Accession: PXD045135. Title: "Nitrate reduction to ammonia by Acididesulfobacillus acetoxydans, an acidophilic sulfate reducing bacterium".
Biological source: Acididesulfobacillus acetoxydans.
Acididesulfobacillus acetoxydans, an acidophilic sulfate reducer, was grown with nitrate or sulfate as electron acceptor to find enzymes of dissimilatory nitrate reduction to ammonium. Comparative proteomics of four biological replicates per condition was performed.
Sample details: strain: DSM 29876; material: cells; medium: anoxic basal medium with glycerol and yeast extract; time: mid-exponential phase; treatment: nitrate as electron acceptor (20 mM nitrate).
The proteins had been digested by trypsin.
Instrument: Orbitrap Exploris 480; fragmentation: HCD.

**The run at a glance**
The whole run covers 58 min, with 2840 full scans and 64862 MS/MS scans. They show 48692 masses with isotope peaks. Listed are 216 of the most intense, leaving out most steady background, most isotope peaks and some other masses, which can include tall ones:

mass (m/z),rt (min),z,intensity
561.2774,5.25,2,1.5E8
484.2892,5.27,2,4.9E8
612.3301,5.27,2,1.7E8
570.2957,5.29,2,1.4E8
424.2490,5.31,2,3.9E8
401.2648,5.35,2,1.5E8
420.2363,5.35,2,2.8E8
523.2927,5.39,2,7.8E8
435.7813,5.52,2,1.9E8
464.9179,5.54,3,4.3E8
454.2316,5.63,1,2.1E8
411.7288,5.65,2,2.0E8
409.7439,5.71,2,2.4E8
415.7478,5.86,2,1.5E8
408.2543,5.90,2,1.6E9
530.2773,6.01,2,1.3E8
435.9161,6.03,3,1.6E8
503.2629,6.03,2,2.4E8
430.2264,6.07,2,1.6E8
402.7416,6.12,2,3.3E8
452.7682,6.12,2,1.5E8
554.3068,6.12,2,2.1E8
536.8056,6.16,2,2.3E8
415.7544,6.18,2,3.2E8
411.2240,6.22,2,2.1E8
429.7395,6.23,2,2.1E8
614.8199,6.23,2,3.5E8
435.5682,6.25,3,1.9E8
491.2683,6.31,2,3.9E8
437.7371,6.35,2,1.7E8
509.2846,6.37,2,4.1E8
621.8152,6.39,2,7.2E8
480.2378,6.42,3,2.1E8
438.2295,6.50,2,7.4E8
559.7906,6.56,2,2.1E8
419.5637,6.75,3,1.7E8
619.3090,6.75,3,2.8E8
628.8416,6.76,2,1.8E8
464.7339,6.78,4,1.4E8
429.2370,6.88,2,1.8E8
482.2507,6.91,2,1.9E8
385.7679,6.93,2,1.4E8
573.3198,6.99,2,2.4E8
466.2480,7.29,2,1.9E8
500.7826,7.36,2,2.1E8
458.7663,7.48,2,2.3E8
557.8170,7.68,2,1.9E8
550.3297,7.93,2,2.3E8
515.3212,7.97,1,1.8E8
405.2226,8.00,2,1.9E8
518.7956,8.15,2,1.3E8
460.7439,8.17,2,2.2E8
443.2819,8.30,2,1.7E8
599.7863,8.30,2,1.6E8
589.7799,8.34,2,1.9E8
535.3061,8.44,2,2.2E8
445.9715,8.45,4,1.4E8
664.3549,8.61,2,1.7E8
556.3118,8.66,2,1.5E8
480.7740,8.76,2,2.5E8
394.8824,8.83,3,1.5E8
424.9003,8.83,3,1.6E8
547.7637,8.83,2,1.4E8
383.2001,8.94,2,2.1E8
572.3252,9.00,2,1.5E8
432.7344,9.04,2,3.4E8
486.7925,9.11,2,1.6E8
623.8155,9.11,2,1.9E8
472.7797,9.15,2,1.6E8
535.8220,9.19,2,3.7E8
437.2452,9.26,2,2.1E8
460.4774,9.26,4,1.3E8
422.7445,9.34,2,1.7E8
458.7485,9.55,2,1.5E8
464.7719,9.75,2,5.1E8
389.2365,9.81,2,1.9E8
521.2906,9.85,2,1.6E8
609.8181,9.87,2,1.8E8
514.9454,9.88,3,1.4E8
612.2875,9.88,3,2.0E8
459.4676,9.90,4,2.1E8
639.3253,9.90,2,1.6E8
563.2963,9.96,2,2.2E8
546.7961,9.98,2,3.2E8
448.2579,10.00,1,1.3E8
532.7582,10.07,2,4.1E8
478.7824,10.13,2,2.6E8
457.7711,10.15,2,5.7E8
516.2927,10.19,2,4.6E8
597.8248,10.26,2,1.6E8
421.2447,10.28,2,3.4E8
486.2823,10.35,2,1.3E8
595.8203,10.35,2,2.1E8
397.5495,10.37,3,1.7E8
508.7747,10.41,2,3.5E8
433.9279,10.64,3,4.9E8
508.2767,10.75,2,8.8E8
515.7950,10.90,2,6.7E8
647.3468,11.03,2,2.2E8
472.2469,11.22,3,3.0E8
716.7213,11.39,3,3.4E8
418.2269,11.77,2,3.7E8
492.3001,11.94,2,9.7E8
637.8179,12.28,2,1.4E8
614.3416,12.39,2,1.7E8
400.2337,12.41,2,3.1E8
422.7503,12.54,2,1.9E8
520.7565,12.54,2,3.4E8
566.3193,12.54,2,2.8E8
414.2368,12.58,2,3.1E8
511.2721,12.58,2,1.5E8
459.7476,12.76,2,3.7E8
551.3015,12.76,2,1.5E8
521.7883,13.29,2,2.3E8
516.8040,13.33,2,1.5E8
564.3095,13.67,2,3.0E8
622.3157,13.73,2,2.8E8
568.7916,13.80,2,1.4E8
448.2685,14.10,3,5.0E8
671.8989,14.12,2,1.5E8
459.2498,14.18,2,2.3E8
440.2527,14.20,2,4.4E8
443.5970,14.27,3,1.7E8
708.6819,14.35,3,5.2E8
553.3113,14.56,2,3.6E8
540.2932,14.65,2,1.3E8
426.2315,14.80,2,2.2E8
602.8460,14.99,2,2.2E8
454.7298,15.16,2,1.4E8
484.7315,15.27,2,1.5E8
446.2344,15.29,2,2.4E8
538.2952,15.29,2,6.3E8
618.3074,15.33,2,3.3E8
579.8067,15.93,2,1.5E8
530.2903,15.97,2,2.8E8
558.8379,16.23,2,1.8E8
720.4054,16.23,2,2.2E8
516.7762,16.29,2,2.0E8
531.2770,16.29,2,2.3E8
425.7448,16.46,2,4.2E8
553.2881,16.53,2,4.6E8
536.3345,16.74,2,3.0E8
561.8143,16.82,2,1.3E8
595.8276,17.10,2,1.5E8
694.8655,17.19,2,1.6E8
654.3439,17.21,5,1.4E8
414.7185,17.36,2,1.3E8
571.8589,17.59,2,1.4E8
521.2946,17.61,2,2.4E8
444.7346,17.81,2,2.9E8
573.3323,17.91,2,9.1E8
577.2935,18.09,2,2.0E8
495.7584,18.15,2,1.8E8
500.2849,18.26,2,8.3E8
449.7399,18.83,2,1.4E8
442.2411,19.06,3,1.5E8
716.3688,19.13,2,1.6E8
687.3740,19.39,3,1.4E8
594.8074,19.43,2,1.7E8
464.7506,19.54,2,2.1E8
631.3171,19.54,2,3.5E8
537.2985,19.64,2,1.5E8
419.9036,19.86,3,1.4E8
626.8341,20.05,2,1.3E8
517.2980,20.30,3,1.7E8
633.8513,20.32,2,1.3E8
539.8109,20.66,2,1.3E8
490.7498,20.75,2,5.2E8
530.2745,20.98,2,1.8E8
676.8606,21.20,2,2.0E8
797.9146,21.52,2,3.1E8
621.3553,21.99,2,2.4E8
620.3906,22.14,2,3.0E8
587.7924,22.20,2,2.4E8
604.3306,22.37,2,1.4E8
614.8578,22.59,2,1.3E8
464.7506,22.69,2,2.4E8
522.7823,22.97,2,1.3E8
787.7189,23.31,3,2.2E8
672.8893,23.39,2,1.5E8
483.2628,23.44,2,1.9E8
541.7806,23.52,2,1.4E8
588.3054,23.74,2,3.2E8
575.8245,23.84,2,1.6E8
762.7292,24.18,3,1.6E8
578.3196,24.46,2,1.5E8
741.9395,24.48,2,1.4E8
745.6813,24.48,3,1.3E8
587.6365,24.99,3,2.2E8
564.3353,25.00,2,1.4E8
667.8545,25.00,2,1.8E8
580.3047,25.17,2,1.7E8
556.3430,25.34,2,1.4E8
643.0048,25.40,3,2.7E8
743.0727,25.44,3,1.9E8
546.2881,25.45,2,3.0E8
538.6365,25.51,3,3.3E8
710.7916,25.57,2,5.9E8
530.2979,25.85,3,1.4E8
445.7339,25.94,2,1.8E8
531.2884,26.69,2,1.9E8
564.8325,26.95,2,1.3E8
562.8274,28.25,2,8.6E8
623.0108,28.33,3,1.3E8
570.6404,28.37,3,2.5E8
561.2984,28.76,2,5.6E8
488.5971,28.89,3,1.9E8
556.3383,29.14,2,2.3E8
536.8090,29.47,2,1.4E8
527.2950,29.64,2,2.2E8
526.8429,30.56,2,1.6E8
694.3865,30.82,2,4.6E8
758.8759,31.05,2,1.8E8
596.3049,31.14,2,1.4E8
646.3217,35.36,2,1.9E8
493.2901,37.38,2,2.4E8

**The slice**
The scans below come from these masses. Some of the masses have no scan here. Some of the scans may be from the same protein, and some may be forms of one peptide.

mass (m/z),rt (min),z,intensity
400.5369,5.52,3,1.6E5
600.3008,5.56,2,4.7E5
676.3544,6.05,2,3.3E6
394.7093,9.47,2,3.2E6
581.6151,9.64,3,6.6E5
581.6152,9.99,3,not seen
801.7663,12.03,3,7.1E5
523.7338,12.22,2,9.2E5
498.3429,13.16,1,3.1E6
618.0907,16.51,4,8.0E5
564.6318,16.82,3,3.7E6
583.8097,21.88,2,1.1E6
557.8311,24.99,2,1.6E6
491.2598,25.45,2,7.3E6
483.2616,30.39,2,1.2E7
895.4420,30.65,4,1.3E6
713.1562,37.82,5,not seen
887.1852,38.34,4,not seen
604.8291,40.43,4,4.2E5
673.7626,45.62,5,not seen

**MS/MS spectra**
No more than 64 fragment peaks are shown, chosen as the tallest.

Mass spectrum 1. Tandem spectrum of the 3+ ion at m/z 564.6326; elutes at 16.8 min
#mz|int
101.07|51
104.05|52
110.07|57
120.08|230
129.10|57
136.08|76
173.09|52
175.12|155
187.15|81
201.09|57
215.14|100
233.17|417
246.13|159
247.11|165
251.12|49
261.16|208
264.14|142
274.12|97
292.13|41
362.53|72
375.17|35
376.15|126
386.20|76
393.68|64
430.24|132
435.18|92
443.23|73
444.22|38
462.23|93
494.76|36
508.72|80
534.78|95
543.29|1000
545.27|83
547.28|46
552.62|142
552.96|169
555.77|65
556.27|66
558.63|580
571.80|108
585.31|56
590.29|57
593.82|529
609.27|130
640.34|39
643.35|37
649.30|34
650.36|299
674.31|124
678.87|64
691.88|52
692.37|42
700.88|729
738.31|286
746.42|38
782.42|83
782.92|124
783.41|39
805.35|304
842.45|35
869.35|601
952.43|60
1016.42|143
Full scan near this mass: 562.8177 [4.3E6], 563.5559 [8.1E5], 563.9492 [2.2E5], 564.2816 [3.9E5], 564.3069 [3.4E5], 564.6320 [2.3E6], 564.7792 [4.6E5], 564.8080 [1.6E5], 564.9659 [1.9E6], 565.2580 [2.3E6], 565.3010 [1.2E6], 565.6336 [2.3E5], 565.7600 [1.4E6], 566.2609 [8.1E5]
Possible sequences:
* QYTLTPEAQESLRR: firm
From: ATPase, AAA-type, core (DEACI_2611, A0A8S0X5U7)
Labelled peaks: 175.12 [y1] | 430.24 [y7 2+] | 494.76 [y8 2+] | 543.29 [y9 2+] | 593.82 [y10 2+] | 650.36 [y11 2+] | 700.88 [y12 2+] | 782.42 [y13 2+] | 292.13 [b2] | 643.35 [y5-NH3] | 842.45 [y7-NH3] | 534.78 [y9-NH3 2+] | 585.31 [y10-NH3 2+] | 691.88 [y12-H2O 2+] | 692.37 [y12-NH3 2+] | 274.12 [b2-H2O] | 375.17 [b3-H2O] | 376.15 [b3-NH3] | 101.07 [a1] | 264.14 [a2] | 558.63 [precursor-H2O 3+] | 173.09 [internal EA-CO] | 187.15 [internal TL-CO] | 201.09 [internal EA] | 215.14 [internal TL] | 136.08 [imm(Y)] | 782.92 [y13 2+ 13C]
Another precursor seems to contribute: LFMEM[+15.9949]SAER (2+, m/z 565.26): 261.16 [b2] | 462.23 [y4] | 609.27 [y5] | 738.31 [y6] | 869.35 [y7] | 1016.42 [y8]

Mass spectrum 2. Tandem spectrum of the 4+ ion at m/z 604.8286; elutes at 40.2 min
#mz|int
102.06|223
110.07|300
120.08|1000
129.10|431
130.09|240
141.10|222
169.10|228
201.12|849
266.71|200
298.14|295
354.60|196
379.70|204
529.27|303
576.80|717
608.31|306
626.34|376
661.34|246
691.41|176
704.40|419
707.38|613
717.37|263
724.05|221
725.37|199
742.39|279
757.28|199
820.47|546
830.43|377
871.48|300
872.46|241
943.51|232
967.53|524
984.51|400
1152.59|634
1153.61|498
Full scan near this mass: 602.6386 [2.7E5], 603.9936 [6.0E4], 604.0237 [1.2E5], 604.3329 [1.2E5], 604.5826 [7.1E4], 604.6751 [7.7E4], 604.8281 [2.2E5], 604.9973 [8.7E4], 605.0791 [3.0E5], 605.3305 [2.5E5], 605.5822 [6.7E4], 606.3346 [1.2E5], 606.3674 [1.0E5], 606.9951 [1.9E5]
Possible sequences:
* DLLEHVIFPTVPAELLDEHTK: good
From: S-adenosylmethionine synthase (metK, A0A8S0X6W3)
Labelled peaks: 742.39 [y6] | 984.51 [y8] | 1152.59 [y10] | 576.80 [y10 2+] | 626.34 [y11 2+] | 725.37 [y13 2+] | 608.31 [b5] | 707.38 [b6] | 820.47 [b7] | 967.53 [b8] | 129.10 [y1-H2O] | 130.09 [y1-NH3] | 201.12 [a2] | 141.10 [internal PA-CO] | 169.10 [internal PA] | 298.14 [internal PAE] | 102.06 [imm(E)] | 110.07 [imm(H)] | 120.08 [imm(F)]

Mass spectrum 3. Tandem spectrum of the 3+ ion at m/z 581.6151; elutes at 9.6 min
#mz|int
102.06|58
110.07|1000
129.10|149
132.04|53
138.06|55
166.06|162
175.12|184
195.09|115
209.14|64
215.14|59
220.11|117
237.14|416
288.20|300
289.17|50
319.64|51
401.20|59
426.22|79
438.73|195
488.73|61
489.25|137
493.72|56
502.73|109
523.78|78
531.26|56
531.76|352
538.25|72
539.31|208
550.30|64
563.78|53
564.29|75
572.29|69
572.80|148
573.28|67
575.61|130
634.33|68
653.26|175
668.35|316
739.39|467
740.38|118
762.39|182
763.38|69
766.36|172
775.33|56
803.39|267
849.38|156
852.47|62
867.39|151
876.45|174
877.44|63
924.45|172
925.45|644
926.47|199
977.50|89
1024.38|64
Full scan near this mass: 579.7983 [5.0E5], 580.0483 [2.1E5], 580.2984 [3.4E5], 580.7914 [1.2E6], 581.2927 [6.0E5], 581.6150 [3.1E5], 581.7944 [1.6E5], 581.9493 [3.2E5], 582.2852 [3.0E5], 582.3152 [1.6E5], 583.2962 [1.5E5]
Possible sequences:
* HGEEAELTHAEIHNR: firm
From: Alpha-glucosidase 2 (DEACI_0580, A0A8S0W849)
Labelled peaks: 175.12 [y1] | 426.22 [y3] | 539.31 [y4] | 668.35 [y5] | 739.39 [y6] | 876.45 [y7] | 438.73 [y7 2+] | 977.50 [y8] | 489.25 [y8 2+] | 803.39 [y14 2+] | 195.09 [b2] | 653.26 [b6] | 867.39 [b8] | 502.73 [b9 2+] | 538.25 [b10 2+] | 766.36 [y13-NH3 2+] | 849.38 [b8-H2O] | 493.72 [b9-H2O 2+] | 575.61 [precursor-H2O 3+] | 102.06 [imm(E)] | 110.07 [imm(H)]

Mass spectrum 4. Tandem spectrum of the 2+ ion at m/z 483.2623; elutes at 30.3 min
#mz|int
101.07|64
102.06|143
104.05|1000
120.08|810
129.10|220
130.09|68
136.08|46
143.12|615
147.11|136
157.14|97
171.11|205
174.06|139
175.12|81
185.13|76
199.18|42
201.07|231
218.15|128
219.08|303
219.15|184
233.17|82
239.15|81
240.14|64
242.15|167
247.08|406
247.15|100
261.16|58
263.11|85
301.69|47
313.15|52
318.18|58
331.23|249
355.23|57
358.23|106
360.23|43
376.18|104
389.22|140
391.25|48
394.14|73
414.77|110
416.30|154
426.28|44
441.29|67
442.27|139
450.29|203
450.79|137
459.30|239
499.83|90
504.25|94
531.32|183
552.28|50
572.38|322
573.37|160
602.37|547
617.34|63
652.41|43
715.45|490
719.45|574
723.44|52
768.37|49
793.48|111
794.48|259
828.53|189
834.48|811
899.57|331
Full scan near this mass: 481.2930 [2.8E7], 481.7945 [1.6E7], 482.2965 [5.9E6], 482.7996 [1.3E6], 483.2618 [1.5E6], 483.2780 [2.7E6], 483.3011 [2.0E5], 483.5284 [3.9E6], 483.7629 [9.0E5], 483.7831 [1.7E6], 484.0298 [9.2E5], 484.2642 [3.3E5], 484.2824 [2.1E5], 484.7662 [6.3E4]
Possible sequences:
* MDFLQLAK: firm
From: Nitroreductase TM1586 (DEACI_2483, A0A8S0W8W6)
Labelled peaks: 147.11 [y1] | 218.15 [y2] | 331.23 [y3] | 459.30 [y4] | 572.38 [y5] | 719.45 [y6] | 360.23 [y6 2+] | 834.48 [y7] | 247.08 [b2] | 394.14 [b3] | 129.10 [y1-H2O] | 130.09 [y1-NH3] | 441.29 [y4-H2O] | 442.27 [y4-NH3] | 219.08 [a2] | 157.14 [internal LA-CO] | 185.13 [internal LA] | 233.17 [internal FL-CO] | 242.15 [internal LQ] | 261.16 [internal FL] | 263.11 [internal DF] | 355.23 [internal LQL] | 389.22 [internal FLQ] | 504.25 [internal DFLQ] | 101.07 [imm(Q)] | 104.05 [imm(M)] | 120.08 [imm(F)]
Another precursor seems to contribute: QKPTNSEFVALLADKLR (4+, m/z 483.28): 175.12 [y1] | 416.30 [y3] | 531.32 [y4] | 602.37 [y5] | 715.45 [y6] | 828.53 [y7] | 899.57 [y8]

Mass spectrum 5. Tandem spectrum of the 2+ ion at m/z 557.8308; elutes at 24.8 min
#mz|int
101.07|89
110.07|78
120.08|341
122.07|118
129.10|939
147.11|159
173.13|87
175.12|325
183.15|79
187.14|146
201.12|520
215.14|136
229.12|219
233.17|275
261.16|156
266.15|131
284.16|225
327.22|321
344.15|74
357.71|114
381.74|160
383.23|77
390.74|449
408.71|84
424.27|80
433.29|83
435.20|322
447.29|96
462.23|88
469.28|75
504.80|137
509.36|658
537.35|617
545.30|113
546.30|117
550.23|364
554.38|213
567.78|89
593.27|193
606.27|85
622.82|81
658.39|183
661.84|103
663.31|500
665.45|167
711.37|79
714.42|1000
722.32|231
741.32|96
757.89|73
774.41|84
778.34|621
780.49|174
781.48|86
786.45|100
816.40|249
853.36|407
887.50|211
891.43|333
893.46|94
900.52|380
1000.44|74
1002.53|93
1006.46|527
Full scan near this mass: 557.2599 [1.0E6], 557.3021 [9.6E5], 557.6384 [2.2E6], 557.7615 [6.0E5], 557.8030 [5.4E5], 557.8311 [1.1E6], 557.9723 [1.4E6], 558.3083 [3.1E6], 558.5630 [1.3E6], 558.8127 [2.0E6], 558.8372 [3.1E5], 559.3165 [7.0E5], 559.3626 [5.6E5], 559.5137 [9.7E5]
Possible sequences:
* LTSVPLLSER: good
From: serine-type D-Ala-D-Ala carboxypeptidase (DEACI_0967, A0A8S0X6H8)
Labelled peaks: 175.12 [y1] | 714.42 [y6] | 357.71 [y6 2+] | 900.52 [y8] | 215.14 [b2] | 284.16 [b3-H2O] | 383.23 [b4-H2O] | 187.14 [a2]
Another precursor seems to contribute: RLGPIKDLDLDMER (3+, m/z 557.64): 327.22 [b3] | 424.27 [b4] | 435.20 [y3] | 537.35 [b5] | 550.23 [y4] | 663.31 [y5] | 665.45 [b6] | 778.34 [y6] | 891.43 [y7] | 1006.46 [y8]

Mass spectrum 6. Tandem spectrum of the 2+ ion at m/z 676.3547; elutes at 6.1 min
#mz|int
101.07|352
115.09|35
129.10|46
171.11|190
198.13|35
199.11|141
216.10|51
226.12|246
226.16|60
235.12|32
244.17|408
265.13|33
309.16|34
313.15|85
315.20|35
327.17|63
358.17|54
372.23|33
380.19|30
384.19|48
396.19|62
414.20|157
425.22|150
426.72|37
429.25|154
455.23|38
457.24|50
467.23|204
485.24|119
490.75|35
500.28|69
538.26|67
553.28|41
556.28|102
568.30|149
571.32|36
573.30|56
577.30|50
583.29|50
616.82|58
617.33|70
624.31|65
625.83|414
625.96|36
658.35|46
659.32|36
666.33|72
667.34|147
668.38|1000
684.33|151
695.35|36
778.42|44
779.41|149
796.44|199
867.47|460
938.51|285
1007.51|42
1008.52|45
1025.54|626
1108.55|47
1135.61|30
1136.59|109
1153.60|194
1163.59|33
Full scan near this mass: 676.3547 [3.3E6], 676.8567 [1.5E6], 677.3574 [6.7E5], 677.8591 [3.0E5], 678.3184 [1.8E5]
Possible sequences:
* TPQSAAQPAAGGAPK: firm
From: DUF4349 domain-containing protein (DEACI_2472, A0A8S0VXD3)
Labelled peaks: 244.17 [y2] | 315.20 [y3] | 372.23 [y4] | 429.25 [y5] | 500.28 [y6] | 571.32 [y7] | 668.38 [y8] | 796.44 [y9] | 867.47 [y10] | 938.51 [y11] | 1025.54 [y12] | 1153.60 [y13] | 577.30 [y13 2+] | 625.83 [y14 2+] | 199.11 [b2] | 327.17 [b3] | 414.20 [b4] | 485.24 [b5] | 556.28 [b6] | 684.33 [b7] | 1108.55 [b13] | 129.10 [y1-H2O] | 226.16 [y2-H2O] | 779.41 [y9-NH3] | 1008.52 [y12-NH3] | 568.30 [y13-H2O 2+] | 616.82 [y14-H2O 2+] | 309.16 [b3-H2O] | 396.19 [b4-H2O] | 467.23 [b5-H2O] | 538.26 [b6-H2O] | 666.33 [b7-H2O] | 171.11 [a2] | 457.24 [a5] | 198.13 [internal PQ-CO] | 216.10 [internal QS] | 226.12 [internal PQ] | 313.15 [internal PQS] | 358.17 [internal QSAA] | 384.19 [internal PQSA] | 425.22 [internal PAAGGA] | 583.29 [internal PQSAAQ] | 101.07 [imm(Q)] | 617.33 [y14-H2O 2+ 13C]

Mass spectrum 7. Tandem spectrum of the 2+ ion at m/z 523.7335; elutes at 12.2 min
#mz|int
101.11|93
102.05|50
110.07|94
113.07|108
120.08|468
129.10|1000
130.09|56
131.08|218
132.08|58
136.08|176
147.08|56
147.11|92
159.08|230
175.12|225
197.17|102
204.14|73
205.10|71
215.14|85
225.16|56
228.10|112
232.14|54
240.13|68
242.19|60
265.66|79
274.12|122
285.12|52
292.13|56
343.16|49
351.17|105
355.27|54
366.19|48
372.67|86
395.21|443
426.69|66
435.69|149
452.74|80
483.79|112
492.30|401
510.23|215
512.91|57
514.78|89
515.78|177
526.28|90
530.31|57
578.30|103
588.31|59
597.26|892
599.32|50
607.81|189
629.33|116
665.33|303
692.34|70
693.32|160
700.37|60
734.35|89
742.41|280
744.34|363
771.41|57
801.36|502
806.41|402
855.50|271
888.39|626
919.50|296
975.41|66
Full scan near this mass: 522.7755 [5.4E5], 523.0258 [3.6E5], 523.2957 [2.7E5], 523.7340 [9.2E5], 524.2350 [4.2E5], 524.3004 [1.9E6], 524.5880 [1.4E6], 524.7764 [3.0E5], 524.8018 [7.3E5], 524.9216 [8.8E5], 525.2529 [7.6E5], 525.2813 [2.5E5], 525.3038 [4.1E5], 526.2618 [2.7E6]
Possible sequences:
* ASSGFSDYGR: firm
From: Protein containing von Willebrand factor type A (VWA) domain (DEACI_2568, A0A8S0XXP9)
Labelled peaks: 175.12 [y1] | 232.14 [y2] | 395.21 [y3] | 510.23 [y4] | 597.26 [y5] | 744.34 [y6] | 372.67 [y6 2+] | 801.36 [y7] | 888.39 [y8] | 975.41 [y9] | 159.08 [b2] | 435.69 [y8-H2O 2+] | 228.10 [b3-H2O] | 285.12 [b4-H2O] | 131.08 [a2] | 274.12 [internal SGF-H2O] | 292.13 [internal SGF] | 120.08 [imm(F)] | 136.08 [imm(Y)]
Another precursor seems to contribute: KLIDNLM[+15.9949]GK (2+, m/z 524.30): 147.11 [y1] | 204.14 [y2] | 242.19 [b2] | 351.17 [y3] | 355.27 [b3] | 578.30 [y5] | 693.32 [y6] | 806.41 [y7] | 919.50 [y8]

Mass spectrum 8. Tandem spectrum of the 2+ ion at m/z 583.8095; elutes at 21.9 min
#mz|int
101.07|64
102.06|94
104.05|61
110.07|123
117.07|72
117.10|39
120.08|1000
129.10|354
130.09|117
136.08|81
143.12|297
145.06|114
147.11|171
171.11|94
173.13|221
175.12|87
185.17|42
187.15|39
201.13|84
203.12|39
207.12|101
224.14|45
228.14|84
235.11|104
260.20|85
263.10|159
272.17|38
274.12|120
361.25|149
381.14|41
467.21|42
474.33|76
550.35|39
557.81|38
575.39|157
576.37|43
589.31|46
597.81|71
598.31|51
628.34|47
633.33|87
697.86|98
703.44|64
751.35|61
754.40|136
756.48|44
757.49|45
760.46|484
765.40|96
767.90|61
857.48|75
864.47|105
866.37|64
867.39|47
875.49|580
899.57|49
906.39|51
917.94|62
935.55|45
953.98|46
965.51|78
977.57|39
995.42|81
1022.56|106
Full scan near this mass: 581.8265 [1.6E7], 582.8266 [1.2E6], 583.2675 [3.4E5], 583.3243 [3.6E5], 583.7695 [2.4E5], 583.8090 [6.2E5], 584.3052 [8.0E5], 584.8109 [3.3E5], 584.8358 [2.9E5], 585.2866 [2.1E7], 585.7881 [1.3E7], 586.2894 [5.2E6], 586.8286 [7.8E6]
Possible sequences:
* GSFDGQTLTLK: firm
From: Alpha-glucosidase 2 (DEACI_0580, A0A8S0W849)
Labelled peaks: 147.11 [y1] | 260.20 [y2] | 361.25 [y3] | 474.33 [y4] | 703.44 [y6] | 760.46 [y7] | 875.49 [y8] | 1022.56 [y9] | 145.06 [b2] | 129.10 [y1-H2O] | 130.09 [y1-NH3] | 857.48 [y8-H2O] | 274.12 [b3-H2O] | 117.07 [a2] | 207.12 [internal SF-CO] | 235.11 [internal SF] | 263.10 [internal FD] | 101.07 [imm(Q)] | 120.08 [imm(F)]

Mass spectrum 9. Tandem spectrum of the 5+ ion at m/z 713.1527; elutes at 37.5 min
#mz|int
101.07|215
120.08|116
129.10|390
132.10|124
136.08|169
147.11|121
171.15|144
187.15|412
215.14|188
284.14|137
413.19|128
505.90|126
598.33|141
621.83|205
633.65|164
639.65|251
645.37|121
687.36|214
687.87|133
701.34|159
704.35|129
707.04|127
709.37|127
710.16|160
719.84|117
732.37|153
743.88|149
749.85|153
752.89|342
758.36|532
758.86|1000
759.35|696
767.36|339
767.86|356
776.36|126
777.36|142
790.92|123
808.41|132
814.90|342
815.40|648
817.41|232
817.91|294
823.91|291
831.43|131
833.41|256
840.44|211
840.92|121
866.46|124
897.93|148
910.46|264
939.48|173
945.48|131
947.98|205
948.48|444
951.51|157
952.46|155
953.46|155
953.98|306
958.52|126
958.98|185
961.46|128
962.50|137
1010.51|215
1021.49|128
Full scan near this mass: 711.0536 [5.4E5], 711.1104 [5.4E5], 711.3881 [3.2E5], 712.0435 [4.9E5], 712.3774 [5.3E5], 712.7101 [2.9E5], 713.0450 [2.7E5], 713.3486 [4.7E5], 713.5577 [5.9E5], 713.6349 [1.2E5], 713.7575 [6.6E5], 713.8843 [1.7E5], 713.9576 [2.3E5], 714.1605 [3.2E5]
Possible sequences:
* [-17.0265]-QTAAYGHFGRTDLDLPWEM[+15.9949]TDKAEALKEQAGL: good
From: S-adenosylmethionine synthase (metK, A0A8S0X6W3)
Labelled peaks: 132.10 [y1] | 645.37 [y6] | 958.52 [y9] | 701.34 [b13 2+] | 758.86 [b14 2+] | 815.40 [b15 2+] | 1021.49 [b18 2+] | 749.85 [b14-H2O 2+] | 413.19 [internal PWE] | 101.07 [imm(Q)] | 120.08 [imm(F)] | 136.08 [imm(Y)]

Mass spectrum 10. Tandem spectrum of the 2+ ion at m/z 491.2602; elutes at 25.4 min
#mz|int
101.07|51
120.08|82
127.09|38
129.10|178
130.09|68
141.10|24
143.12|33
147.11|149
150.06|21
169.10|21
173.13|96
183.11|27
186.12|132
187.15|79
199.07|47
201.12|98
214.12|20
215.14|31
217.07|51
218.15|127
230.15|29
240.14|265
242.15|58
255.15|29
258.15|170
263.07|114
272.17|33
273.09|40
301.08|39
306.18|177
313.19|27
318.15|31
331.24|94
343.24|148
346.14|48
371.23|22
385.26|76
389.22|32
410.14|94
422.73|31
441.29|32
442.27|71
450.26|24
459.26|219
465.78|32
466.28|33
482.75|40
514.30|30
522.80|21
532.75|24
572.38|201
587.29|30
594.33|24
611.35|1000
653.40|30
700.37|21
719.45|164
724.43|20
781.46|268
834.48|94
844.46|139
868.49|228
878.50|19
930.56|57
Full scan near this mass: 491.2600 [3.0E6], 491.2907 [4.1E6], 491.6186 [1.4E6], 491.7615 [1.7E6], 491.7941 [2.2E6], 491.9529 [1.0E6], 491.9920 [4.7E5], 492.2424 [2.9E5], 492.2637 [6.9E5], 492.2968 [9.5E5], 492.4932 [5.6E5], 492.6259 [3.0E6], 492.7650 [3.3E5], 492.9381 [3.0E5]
Relative to scan 4, the neutral mass is about 16.00 Da heavier. Shared peaks include that scan's y1, y2, y3, y5, y6 and y7. Moved by the same mass: that scan's b2 to 263.07, b3 to 410.14.
Possible sequences:
* M[+15.9949]DFLQLAK: firm
From: Nitroreductase TM1586 (DEACI_2483, A0A8S0W8W6)
Labelled peaks: 147.11 [y1] | 218.15 [y2] | 331.24 [y3] | 230.15 [y4 2+] | 572.38 [y5] | 719.45 [y6] | 834.48 [y7] | 263.07 [b2] | 410.14 [b3] | 129.10 [y1-H2O] | 130.09 [y1-NH3] | 201.12 [y2-NH3] | 441.29 [y4-H2O] | 442.27 [y4-NH3] | 199.07 [b2-CH4SO] | 346.14 [b3-CH4SO] | 587.29 [b5-CH4SO] | 700.37 [b6-CH4SO] | 482.75 [precursor-NH3 2+] | 313.19 [internal QLA] | 389.22 [internal FLQ] | 101.07 [imm(Q)] | 120.08 [imm(F)]
Another precursor seems to contribute: LSGLPELPR (2+, m/z 491.29): 258.15 [b3] | 272.17 [y2] | 371.23 [b4] | 385.26 [y3] | 514.30 [y4] | 611.35 [y5] | 781.46 [y7] | 868.49 [y8]

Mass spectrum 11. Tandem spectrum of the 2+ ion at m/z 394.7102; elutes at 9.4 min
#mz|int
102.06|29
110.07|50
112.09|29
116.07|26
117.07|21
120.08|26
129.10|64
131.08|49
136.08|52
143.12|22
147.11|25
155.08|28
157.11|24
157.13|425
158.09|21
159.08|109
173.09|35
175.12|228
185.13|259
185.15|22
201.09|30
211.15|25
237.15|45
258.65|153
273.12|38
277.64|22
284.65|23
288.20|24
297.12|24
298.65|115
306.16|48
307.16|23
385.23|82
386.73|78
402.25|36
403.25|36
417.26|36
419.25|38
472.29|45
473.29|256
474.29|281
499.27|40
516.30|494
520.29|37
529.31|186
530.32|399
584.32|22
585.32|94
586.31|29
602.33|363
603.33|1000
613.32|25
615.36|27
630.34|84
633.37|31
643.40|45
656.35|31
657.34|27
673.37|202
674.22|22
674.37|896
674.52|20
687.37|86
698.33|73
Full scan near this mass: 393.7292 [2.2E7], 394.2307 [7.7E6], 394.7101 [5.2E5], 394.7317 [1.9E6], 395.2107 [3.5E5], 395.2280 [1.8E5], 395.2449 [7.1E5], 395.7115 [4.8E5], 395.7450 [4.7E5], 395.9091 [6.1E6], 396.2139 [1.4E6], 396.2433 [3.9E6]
Possible sequences:
* TGNPIMR: firm
From: Alpha-glucosidase 2 (DEACI_0580, A0A8S0W849)
Labelled peaks: 175.12 [y1] | 306.16 [y2] | 419.25 [y3] | 516.30 [y4] | 258.65 [y4 2+] | 630.34 [y5] | 687.37 [y6] | 159.08 [b2] | 273.12 [b3] | 157.11 [y1-H2O] | 158.09 [y1-NH3] | 499.27 [y4-NH3] | 613.32 [y5-NH3] | 307.16 [y5-NH3 2+] | 131.08 [a2] | 112.09 [imm(R-NH3)]

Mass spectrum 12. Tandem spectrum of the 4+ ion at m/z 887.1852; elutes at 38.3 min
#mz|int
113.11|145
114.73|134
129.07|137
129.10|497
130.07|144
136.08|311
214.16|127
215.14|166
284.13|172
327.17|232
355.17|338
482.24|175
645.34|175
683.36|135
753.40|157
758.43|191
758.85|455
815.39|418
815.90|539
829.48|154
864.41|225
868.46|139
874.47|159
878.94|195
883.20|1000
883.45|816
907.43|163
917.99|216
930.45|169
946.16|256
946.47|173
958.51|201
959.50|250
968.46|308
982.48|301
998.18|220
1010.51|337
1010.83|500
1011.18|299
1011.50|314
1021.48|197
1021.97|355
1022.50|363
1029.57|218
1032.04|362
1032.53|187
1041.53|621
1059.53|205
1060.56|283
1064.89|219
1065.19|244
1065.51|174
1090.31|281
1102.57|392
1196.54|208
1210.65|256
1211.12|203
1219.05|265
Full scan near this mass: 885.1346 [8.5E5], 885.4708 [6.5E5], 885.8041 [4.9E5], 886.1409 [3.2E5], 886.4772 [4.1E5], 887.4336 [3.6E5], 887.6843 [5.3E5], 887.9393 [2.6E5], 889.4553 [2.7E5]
Compared with scan 9, this peptide measures about 16.02 Da lighter. Shared peaks include that scan's b14 2+, b15 2+, b18 2+ and y9.
Possible sequences:
* [-17.0265]-QTAAYGHFGRTDLDLPWEMTDKAEALKEQAGL: good
From: S-adenosylmethionine synthase (metK, A0A8S0X6W3)
Labelled peaks: 829.48 [y8] | 958.51 [y9] | 1029.57 [y10] | 753.40 [y20 3+] | 284.13 [b3] | 355.17 [b4] | 758.85 [b14 2+] | 815.39 [b15 2+] | 1021.48 [b18 2+] | 1010.51 [b27 3+] | 327.17 [a4] | 136.08 [imm(Y)] | 815.90 [b15 2+ 13C] | 1021.97 [b18 2+ 13C]

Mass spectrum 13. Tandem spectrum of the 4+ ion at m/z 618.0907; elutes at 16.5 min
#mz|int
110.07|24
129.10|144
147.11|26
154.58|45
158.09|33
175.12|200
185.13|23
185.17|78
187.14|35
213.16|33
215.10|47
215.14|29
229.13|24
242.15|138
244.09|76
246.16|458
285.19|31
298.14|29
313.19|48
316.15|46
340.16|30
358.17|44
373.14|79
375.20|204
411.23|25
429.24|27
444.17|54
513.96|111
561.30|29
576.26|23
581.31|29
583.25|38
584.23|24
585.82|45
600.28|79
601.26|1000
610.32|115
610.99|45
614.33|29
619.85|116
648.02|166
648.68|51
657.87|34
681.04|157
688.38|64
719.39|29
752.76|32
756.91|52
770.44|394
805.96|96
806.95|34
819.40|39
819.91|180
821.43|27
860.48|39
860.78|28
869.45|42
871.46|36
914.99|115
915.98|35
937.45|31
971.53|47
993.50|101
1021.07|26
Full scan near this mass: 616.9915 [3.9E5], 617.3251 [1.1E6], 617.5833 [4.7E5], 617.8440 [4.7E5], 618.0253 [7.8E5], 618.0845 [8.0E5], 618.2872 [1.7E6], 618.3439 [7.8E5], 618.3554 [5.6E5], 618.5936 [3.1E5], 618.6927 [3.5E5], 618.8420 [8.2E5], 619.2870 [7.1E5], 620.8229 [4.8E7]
Possible sequences:
* VDTIVISTQHHPQIAQEQIRR: firm
From: S-adenosylmethionine synthase (metK, A0A8S0X6W3)
Labelled peaks: 175.12 [y1] | 619.85 [y10 2+] | 688.38 [y11 2+] | 756.91 [y12 2+] | 871.46 [y14 2+] | 581.31 [y14 3+] | 914.99 [y15 2+] | 610.32 [y15 3+] | 971.53 [y16 2+] | 648.02 [y16 3+] | 1021.07 [y17 2+] | 681.04 [y17 3+] | 215.10 [b2] | 316.15 [b3] | 429.24 [b4] | 411.23 [b11 3+] | 158.09 [y1-NH3] | 298.14 [b3-H2O] | 313.19 [internal QIA] | 110.07 [imm(H)]

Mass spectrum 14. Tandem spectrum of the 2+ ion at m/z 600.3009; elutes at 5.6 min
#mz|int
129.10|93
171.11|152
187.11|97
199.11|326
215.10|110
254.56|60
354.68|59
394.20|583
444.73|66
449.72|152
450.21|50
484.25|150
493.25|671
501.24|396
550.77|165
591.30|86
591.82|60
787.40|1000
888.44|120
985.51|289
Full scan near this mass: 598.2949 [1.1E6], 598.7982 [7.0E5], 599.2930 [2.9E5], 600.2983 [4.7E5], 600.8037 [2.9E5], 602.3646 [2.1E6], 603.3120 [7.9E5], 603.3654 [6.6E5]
Possible sequences:
* VDPTPEEKER: good
From: DUF4349 domain-containing protein (DEACI_2472, A0A8S0VXD3)
Labelled peaks: 787.40 [y6] | 394.20 [y6 2+] | 888.44 [y7] | 444.73 [y7 2+] | 985.51 [y8] | 493.25 [y8 2+] | 550.77 [y9 2+] | 215.10 [b2] | 484.25 [y8-H2O 2+] | 187.11 [a2] | 591.30 [precursor-H2O 2+] | 171.11 [internal PT-CO] | 199.11 [internal PT]

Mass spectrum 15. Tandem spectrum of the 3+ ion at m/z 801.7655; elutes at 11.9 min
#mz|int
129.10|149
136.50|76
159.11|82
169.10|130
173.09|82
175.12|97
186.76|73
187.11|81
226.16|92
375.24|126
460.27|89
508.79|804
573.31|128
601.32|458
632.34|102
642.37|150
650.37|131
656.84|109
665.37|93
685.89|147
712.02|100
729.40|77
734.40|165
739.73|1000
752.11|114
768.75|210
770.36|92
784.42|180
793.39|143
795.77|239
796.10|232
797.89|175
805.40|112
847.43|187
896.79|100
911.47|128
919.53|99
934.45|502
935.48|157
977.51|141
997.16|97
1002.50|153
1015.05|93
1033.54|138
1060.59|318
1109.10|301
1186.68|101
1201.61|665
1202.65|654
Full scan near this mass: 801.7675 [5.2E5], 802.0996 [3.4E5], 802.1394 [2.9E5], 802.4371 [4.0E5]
Possible sequences:
* VSPPQRPGASPKPAVSSQAADSLR: good
From: serine-type D-Ala-D-Ala carboxypeptidase (DEACI_0967, A0A8S0X6H8)
Labelled peaks: 175.12 [y1] | 375.24 [y3] | 632.34 [y6] | 847.43 [y8] | 934.45 [y9] | 1033.54 [y10] | 1201.61 [y12] | 601.32 [y12 2+] | 1060.59 [y21 2+] | 1109.10 [y22 2+] | 739.73 [y22 3+] | 187.11 [b2] | 665.37 [b6] | 977.51 [b10] | 1202.65 [b12] | 650.37 [b13 2+] | 685.89 [b14 2+] | 1015.05 [b21 2+] | 656.84 [y13-NH3 2+] | 784.42 [y16-NH3 2+] | 169.10 [b2-H2O] | 159.11 [a2] | 795.77 [precursor-H2O 3+] | 796.10 [precursor-NH3 3+] | 226.16 [internal PK]

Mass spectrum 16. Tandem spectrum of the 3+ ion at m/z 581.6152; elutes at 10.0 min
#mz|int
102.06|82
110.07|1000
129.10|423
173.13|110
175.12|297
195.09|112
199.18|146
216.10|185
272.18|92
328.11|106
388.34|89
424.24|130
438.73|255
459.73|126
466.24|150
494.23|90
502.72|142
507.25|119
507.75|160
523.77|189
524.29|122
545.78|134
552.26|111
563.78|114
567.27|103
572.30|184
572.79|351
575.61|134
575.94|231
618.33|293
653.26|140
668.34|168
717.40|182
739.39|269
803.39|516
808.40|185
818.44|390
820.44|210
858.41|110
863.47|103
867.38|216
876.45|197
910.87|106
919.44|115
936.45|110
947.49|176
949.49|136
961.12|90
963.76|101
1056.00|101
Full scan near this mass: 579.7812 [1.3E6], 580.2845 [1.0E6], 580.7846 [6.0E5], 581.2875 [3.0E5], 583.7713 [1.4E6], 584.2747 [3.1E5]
The same precursor as scan 3 and at about the same time. Shared peaks include scan 3's b8, b9 2+, y1, y5, y6, y7, y7 2+ and y14 2+.
Possible sequences:
* HGEEAELTHAEIHNR: firm
From: Alpha-glucosidase 2 (DEACI_0580, A0A8S0W849)
Labelled peaks: 175.12 [y1] | 668.34 [y5] | 739.39 [y6] | 876.45 [y7] | 438.73 [y7 2+] | 545.78 [y9 2+] | 803.39 [y14 2+] | 195.09 [b2] | 653.26 [b6] | 867.38 [b8] | 502.72 [b9 2+] | 575.61 [precursor-H2O 3+] | 575.94 [precursor-NH3 3+] | 102.06 [imm(E)] | 110.07 [imm(H)]

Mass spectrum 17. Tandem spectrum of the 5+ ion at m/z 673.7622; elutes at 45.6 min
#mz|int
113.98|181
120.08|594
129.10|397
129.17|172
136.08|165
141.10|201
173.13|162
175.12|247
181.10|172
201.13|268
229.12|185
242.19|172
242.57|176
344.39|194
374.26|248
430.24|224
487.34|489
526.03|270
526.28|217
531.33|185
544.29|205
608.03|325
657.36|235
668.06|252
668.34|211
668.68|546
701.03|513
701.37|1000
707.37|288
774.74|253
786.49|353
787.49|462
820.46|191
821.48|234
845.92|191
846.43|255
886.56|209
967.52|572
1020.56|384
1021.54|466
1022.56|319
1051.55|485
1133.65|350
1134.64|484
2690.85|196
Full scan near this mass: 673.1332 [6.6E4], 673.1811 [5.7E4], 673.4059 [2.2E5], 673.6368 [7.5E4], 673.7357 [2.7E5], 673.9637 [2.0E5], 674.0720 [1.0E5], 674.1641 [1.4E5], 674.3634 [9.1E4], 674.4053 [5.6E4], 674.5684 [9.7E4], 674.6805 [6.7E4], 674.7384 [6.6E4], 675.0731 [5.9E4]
Compared with scan 2, the neutral mass is about 948.49 Da heavier. Recurring here: scan 2's b6, b7 and b8.
Possible sequences:
* DLLEHVIFPTVPAELLDEHTKYFINPTGR: good
From: S-adenosylmethionine synthase (metK, A0A8S0X6W3)
Labelled peaks: 175.12 [y1] | 430.24 [y4] | 544.29 [y5] | 657.36 [y6] | 845.92 [y14 2+] | 668.68 [y17 3+] | 701.03 [y18 3+] | 229.12 [b2] | 707.37 [b6] | 820.46 [b7] | 967.52 [b8] | 526.28 [y5-H2O] | 201.13 [a2] | 120.08 [imm(F)] | 136.08 [imm(Y)] | 701.37 [y18 3+ 13C]

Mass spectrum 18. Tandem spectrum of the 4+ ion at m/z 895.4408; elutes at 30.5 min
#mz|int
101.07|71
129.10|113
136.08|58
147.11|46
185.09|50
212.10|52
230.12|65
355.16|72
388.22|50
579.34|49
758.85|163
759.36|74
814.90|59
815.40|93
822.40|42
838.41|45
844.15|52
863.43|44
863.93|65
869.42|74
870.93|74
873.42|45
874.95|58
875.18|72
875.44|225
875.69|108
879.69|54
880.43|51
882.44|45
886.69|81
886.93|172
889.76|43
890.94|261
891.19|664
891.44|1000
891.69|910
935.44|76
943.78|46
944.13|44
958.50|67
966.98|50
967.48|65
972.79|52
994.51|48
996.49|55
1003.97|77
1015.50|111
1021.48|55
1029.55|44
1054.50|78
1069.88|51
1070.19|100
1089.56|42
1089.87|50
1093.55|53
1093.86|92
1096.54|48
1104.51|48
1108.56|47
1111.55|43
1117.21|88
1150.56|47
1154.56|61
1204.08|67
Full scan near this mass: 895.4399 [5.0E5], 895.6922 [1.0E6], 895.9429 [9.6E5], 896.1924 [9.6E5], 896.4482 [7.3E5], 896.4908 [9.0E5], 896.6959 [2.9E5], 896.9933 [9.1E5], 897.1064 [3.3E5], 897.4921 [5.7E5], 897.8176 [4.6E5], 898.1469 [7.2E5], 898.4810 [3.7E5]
Possible sequences:
* QTAAYGHFGRTDLDLPWEM[+15.9949]TDKAEALKEQAGL: good
From: S-adenosylmethionine synthase (metK, A0A8S0X6W3)
Labelled peaks: 388.22 [y4] | 1029.55 [y10] | 579.34 [y11 2+] | 966.98 [y17 2+] | 996.49 [y26 3+] | 1015.50 [y27 3+] | 1093.55 [y29 3+] | 1117.21 [y30 3+] | 230.12 [b2] | 1021.48 [b27 3+] | 212.10 [b2-H2O] | 355.16 [b4-NH3] | 758.85 [b14-NH3 2+] | 814.90 [b15-H2O 2+] | 815.40 [b15-NH3 2+] | 863.43 [b16-H2O 2+] | 101.07 [a1] | 890.94 [precursor-H2O 4+] | 891.19 [precursor-NH3 4+] | 136.08 [imm(Y)] | 863.93 [b16-H2O 2+ 13C] | 891.44 [precursor-NH3 4+ 13C] | 891.69 [precursor-NH3 4+ 13C2] | 967.48 [y17 2+ 13C]

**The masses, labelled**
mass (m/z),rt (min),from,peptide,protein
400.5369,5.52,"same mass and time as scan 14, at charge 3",VDPTPEEKER,DUF4349 domain-containing protein (A0A8S0VXD3)
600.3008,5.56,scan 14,VDPTPEEKER,DUF4349 domain-containing protein (A0A8S0VXD3)
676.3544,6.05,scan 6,TPQSAAQPAAGGAPK,DUF4349 domain-containing protein (A0A8S0VXD3)
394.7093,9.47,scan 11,TGNPIMR,Alpha-glucosidase 2 (A0A8S0W849)
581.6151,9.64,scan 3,HGEEAELTHAEIHNR,Alpha-glucosidase 2 (A0A8S0W849)
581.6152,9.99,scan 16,HGEEAELTHAEIHNR,Alpha-glucosidase 2 (A0A8S0W849)
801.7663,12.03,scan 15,VSPPQRPGASPKPAVSSQAADSLR,serine-type D-Ala-D-Ala carboxypeptidase (A0A8S0X6H8)
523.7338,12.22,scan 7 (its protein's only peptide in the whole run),ASSGFSDYGR,Protein containing von Willebrand factor type A (VWA) domain (A0A8S0XXP9) (rests on one peptide)
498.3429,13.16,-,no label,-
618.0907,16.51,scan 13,VDTIVISTQHHPQIAQEQIRR,metK
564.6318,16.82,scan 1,QYTLTPEAQESLRR,"ATPase, AAA-type, core (A0A8S0X5U7)"
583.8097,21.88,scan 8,GSFDGQTLTLK,Alpha-glucosidase 2 (A0A8S0W849)
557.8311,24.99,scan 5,LTSVPLLSER,serine-type D-Ala-D-Ala carboxypeptidase (A0A8S0X6H8)
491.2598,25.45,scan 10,M[+15.9949]DFLQLAK,Nitroreductase TM1586 (A0A8S0W8W6)
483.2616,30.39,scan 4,MDFLQLAK,Nitroreductase TM1586 (A0A8S0W8W6)
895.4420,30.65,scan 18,QTAAYGHFGRTDLDLPWEM[+15.9949]TDKAEALKEQAGL,metK
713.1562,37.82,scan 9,[-17.0265]-QTAAYGHFGRTDLDLPWEM[+15.9949]TDKAEALKEQAGL,metK
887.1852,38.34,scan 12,[-17.0265]-QTAAYGHFGRTDLDLPWEMTDKAEALKEQAGL,metK
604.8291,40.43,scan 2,DLLEHVIFPTVPAELLDEHTK,metK
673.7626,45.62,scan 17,DLLEHVIFPTVPAELLDEHTKYFINPTGR,metK

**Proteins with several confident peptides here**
- Scans 2, 9, 12, 13, 17 and 18: 4 peptides of S-adenosylmethionine synthase (metK, A0A8S0X6W3). These scans cover residues 192-241 and 365-396 of its 396 residues.
- Scans 3, 8, 11 and 16: 3 peptides of Alpha-glucosidase 2 (DEACI_0580, A0A8S0W849). These scans cover residues 411-425, 571-577 and 713-723 of its 778 residues.
- Scans 5 and 15: 2 peptides of serine-type D-Ala-D-Ala carboxypeptidase (DEACI_0967, A0A8S0X6H8). These scans cover residues 113-136 and 450-459 of its 470 residues.
- Scans 6 and 14: 2 peptides of DUF4349 domain-containing protein (DEACI_2472, A0A8S0VXD3). These scans cover residues 26-35 and 159-173 of its 448 residues.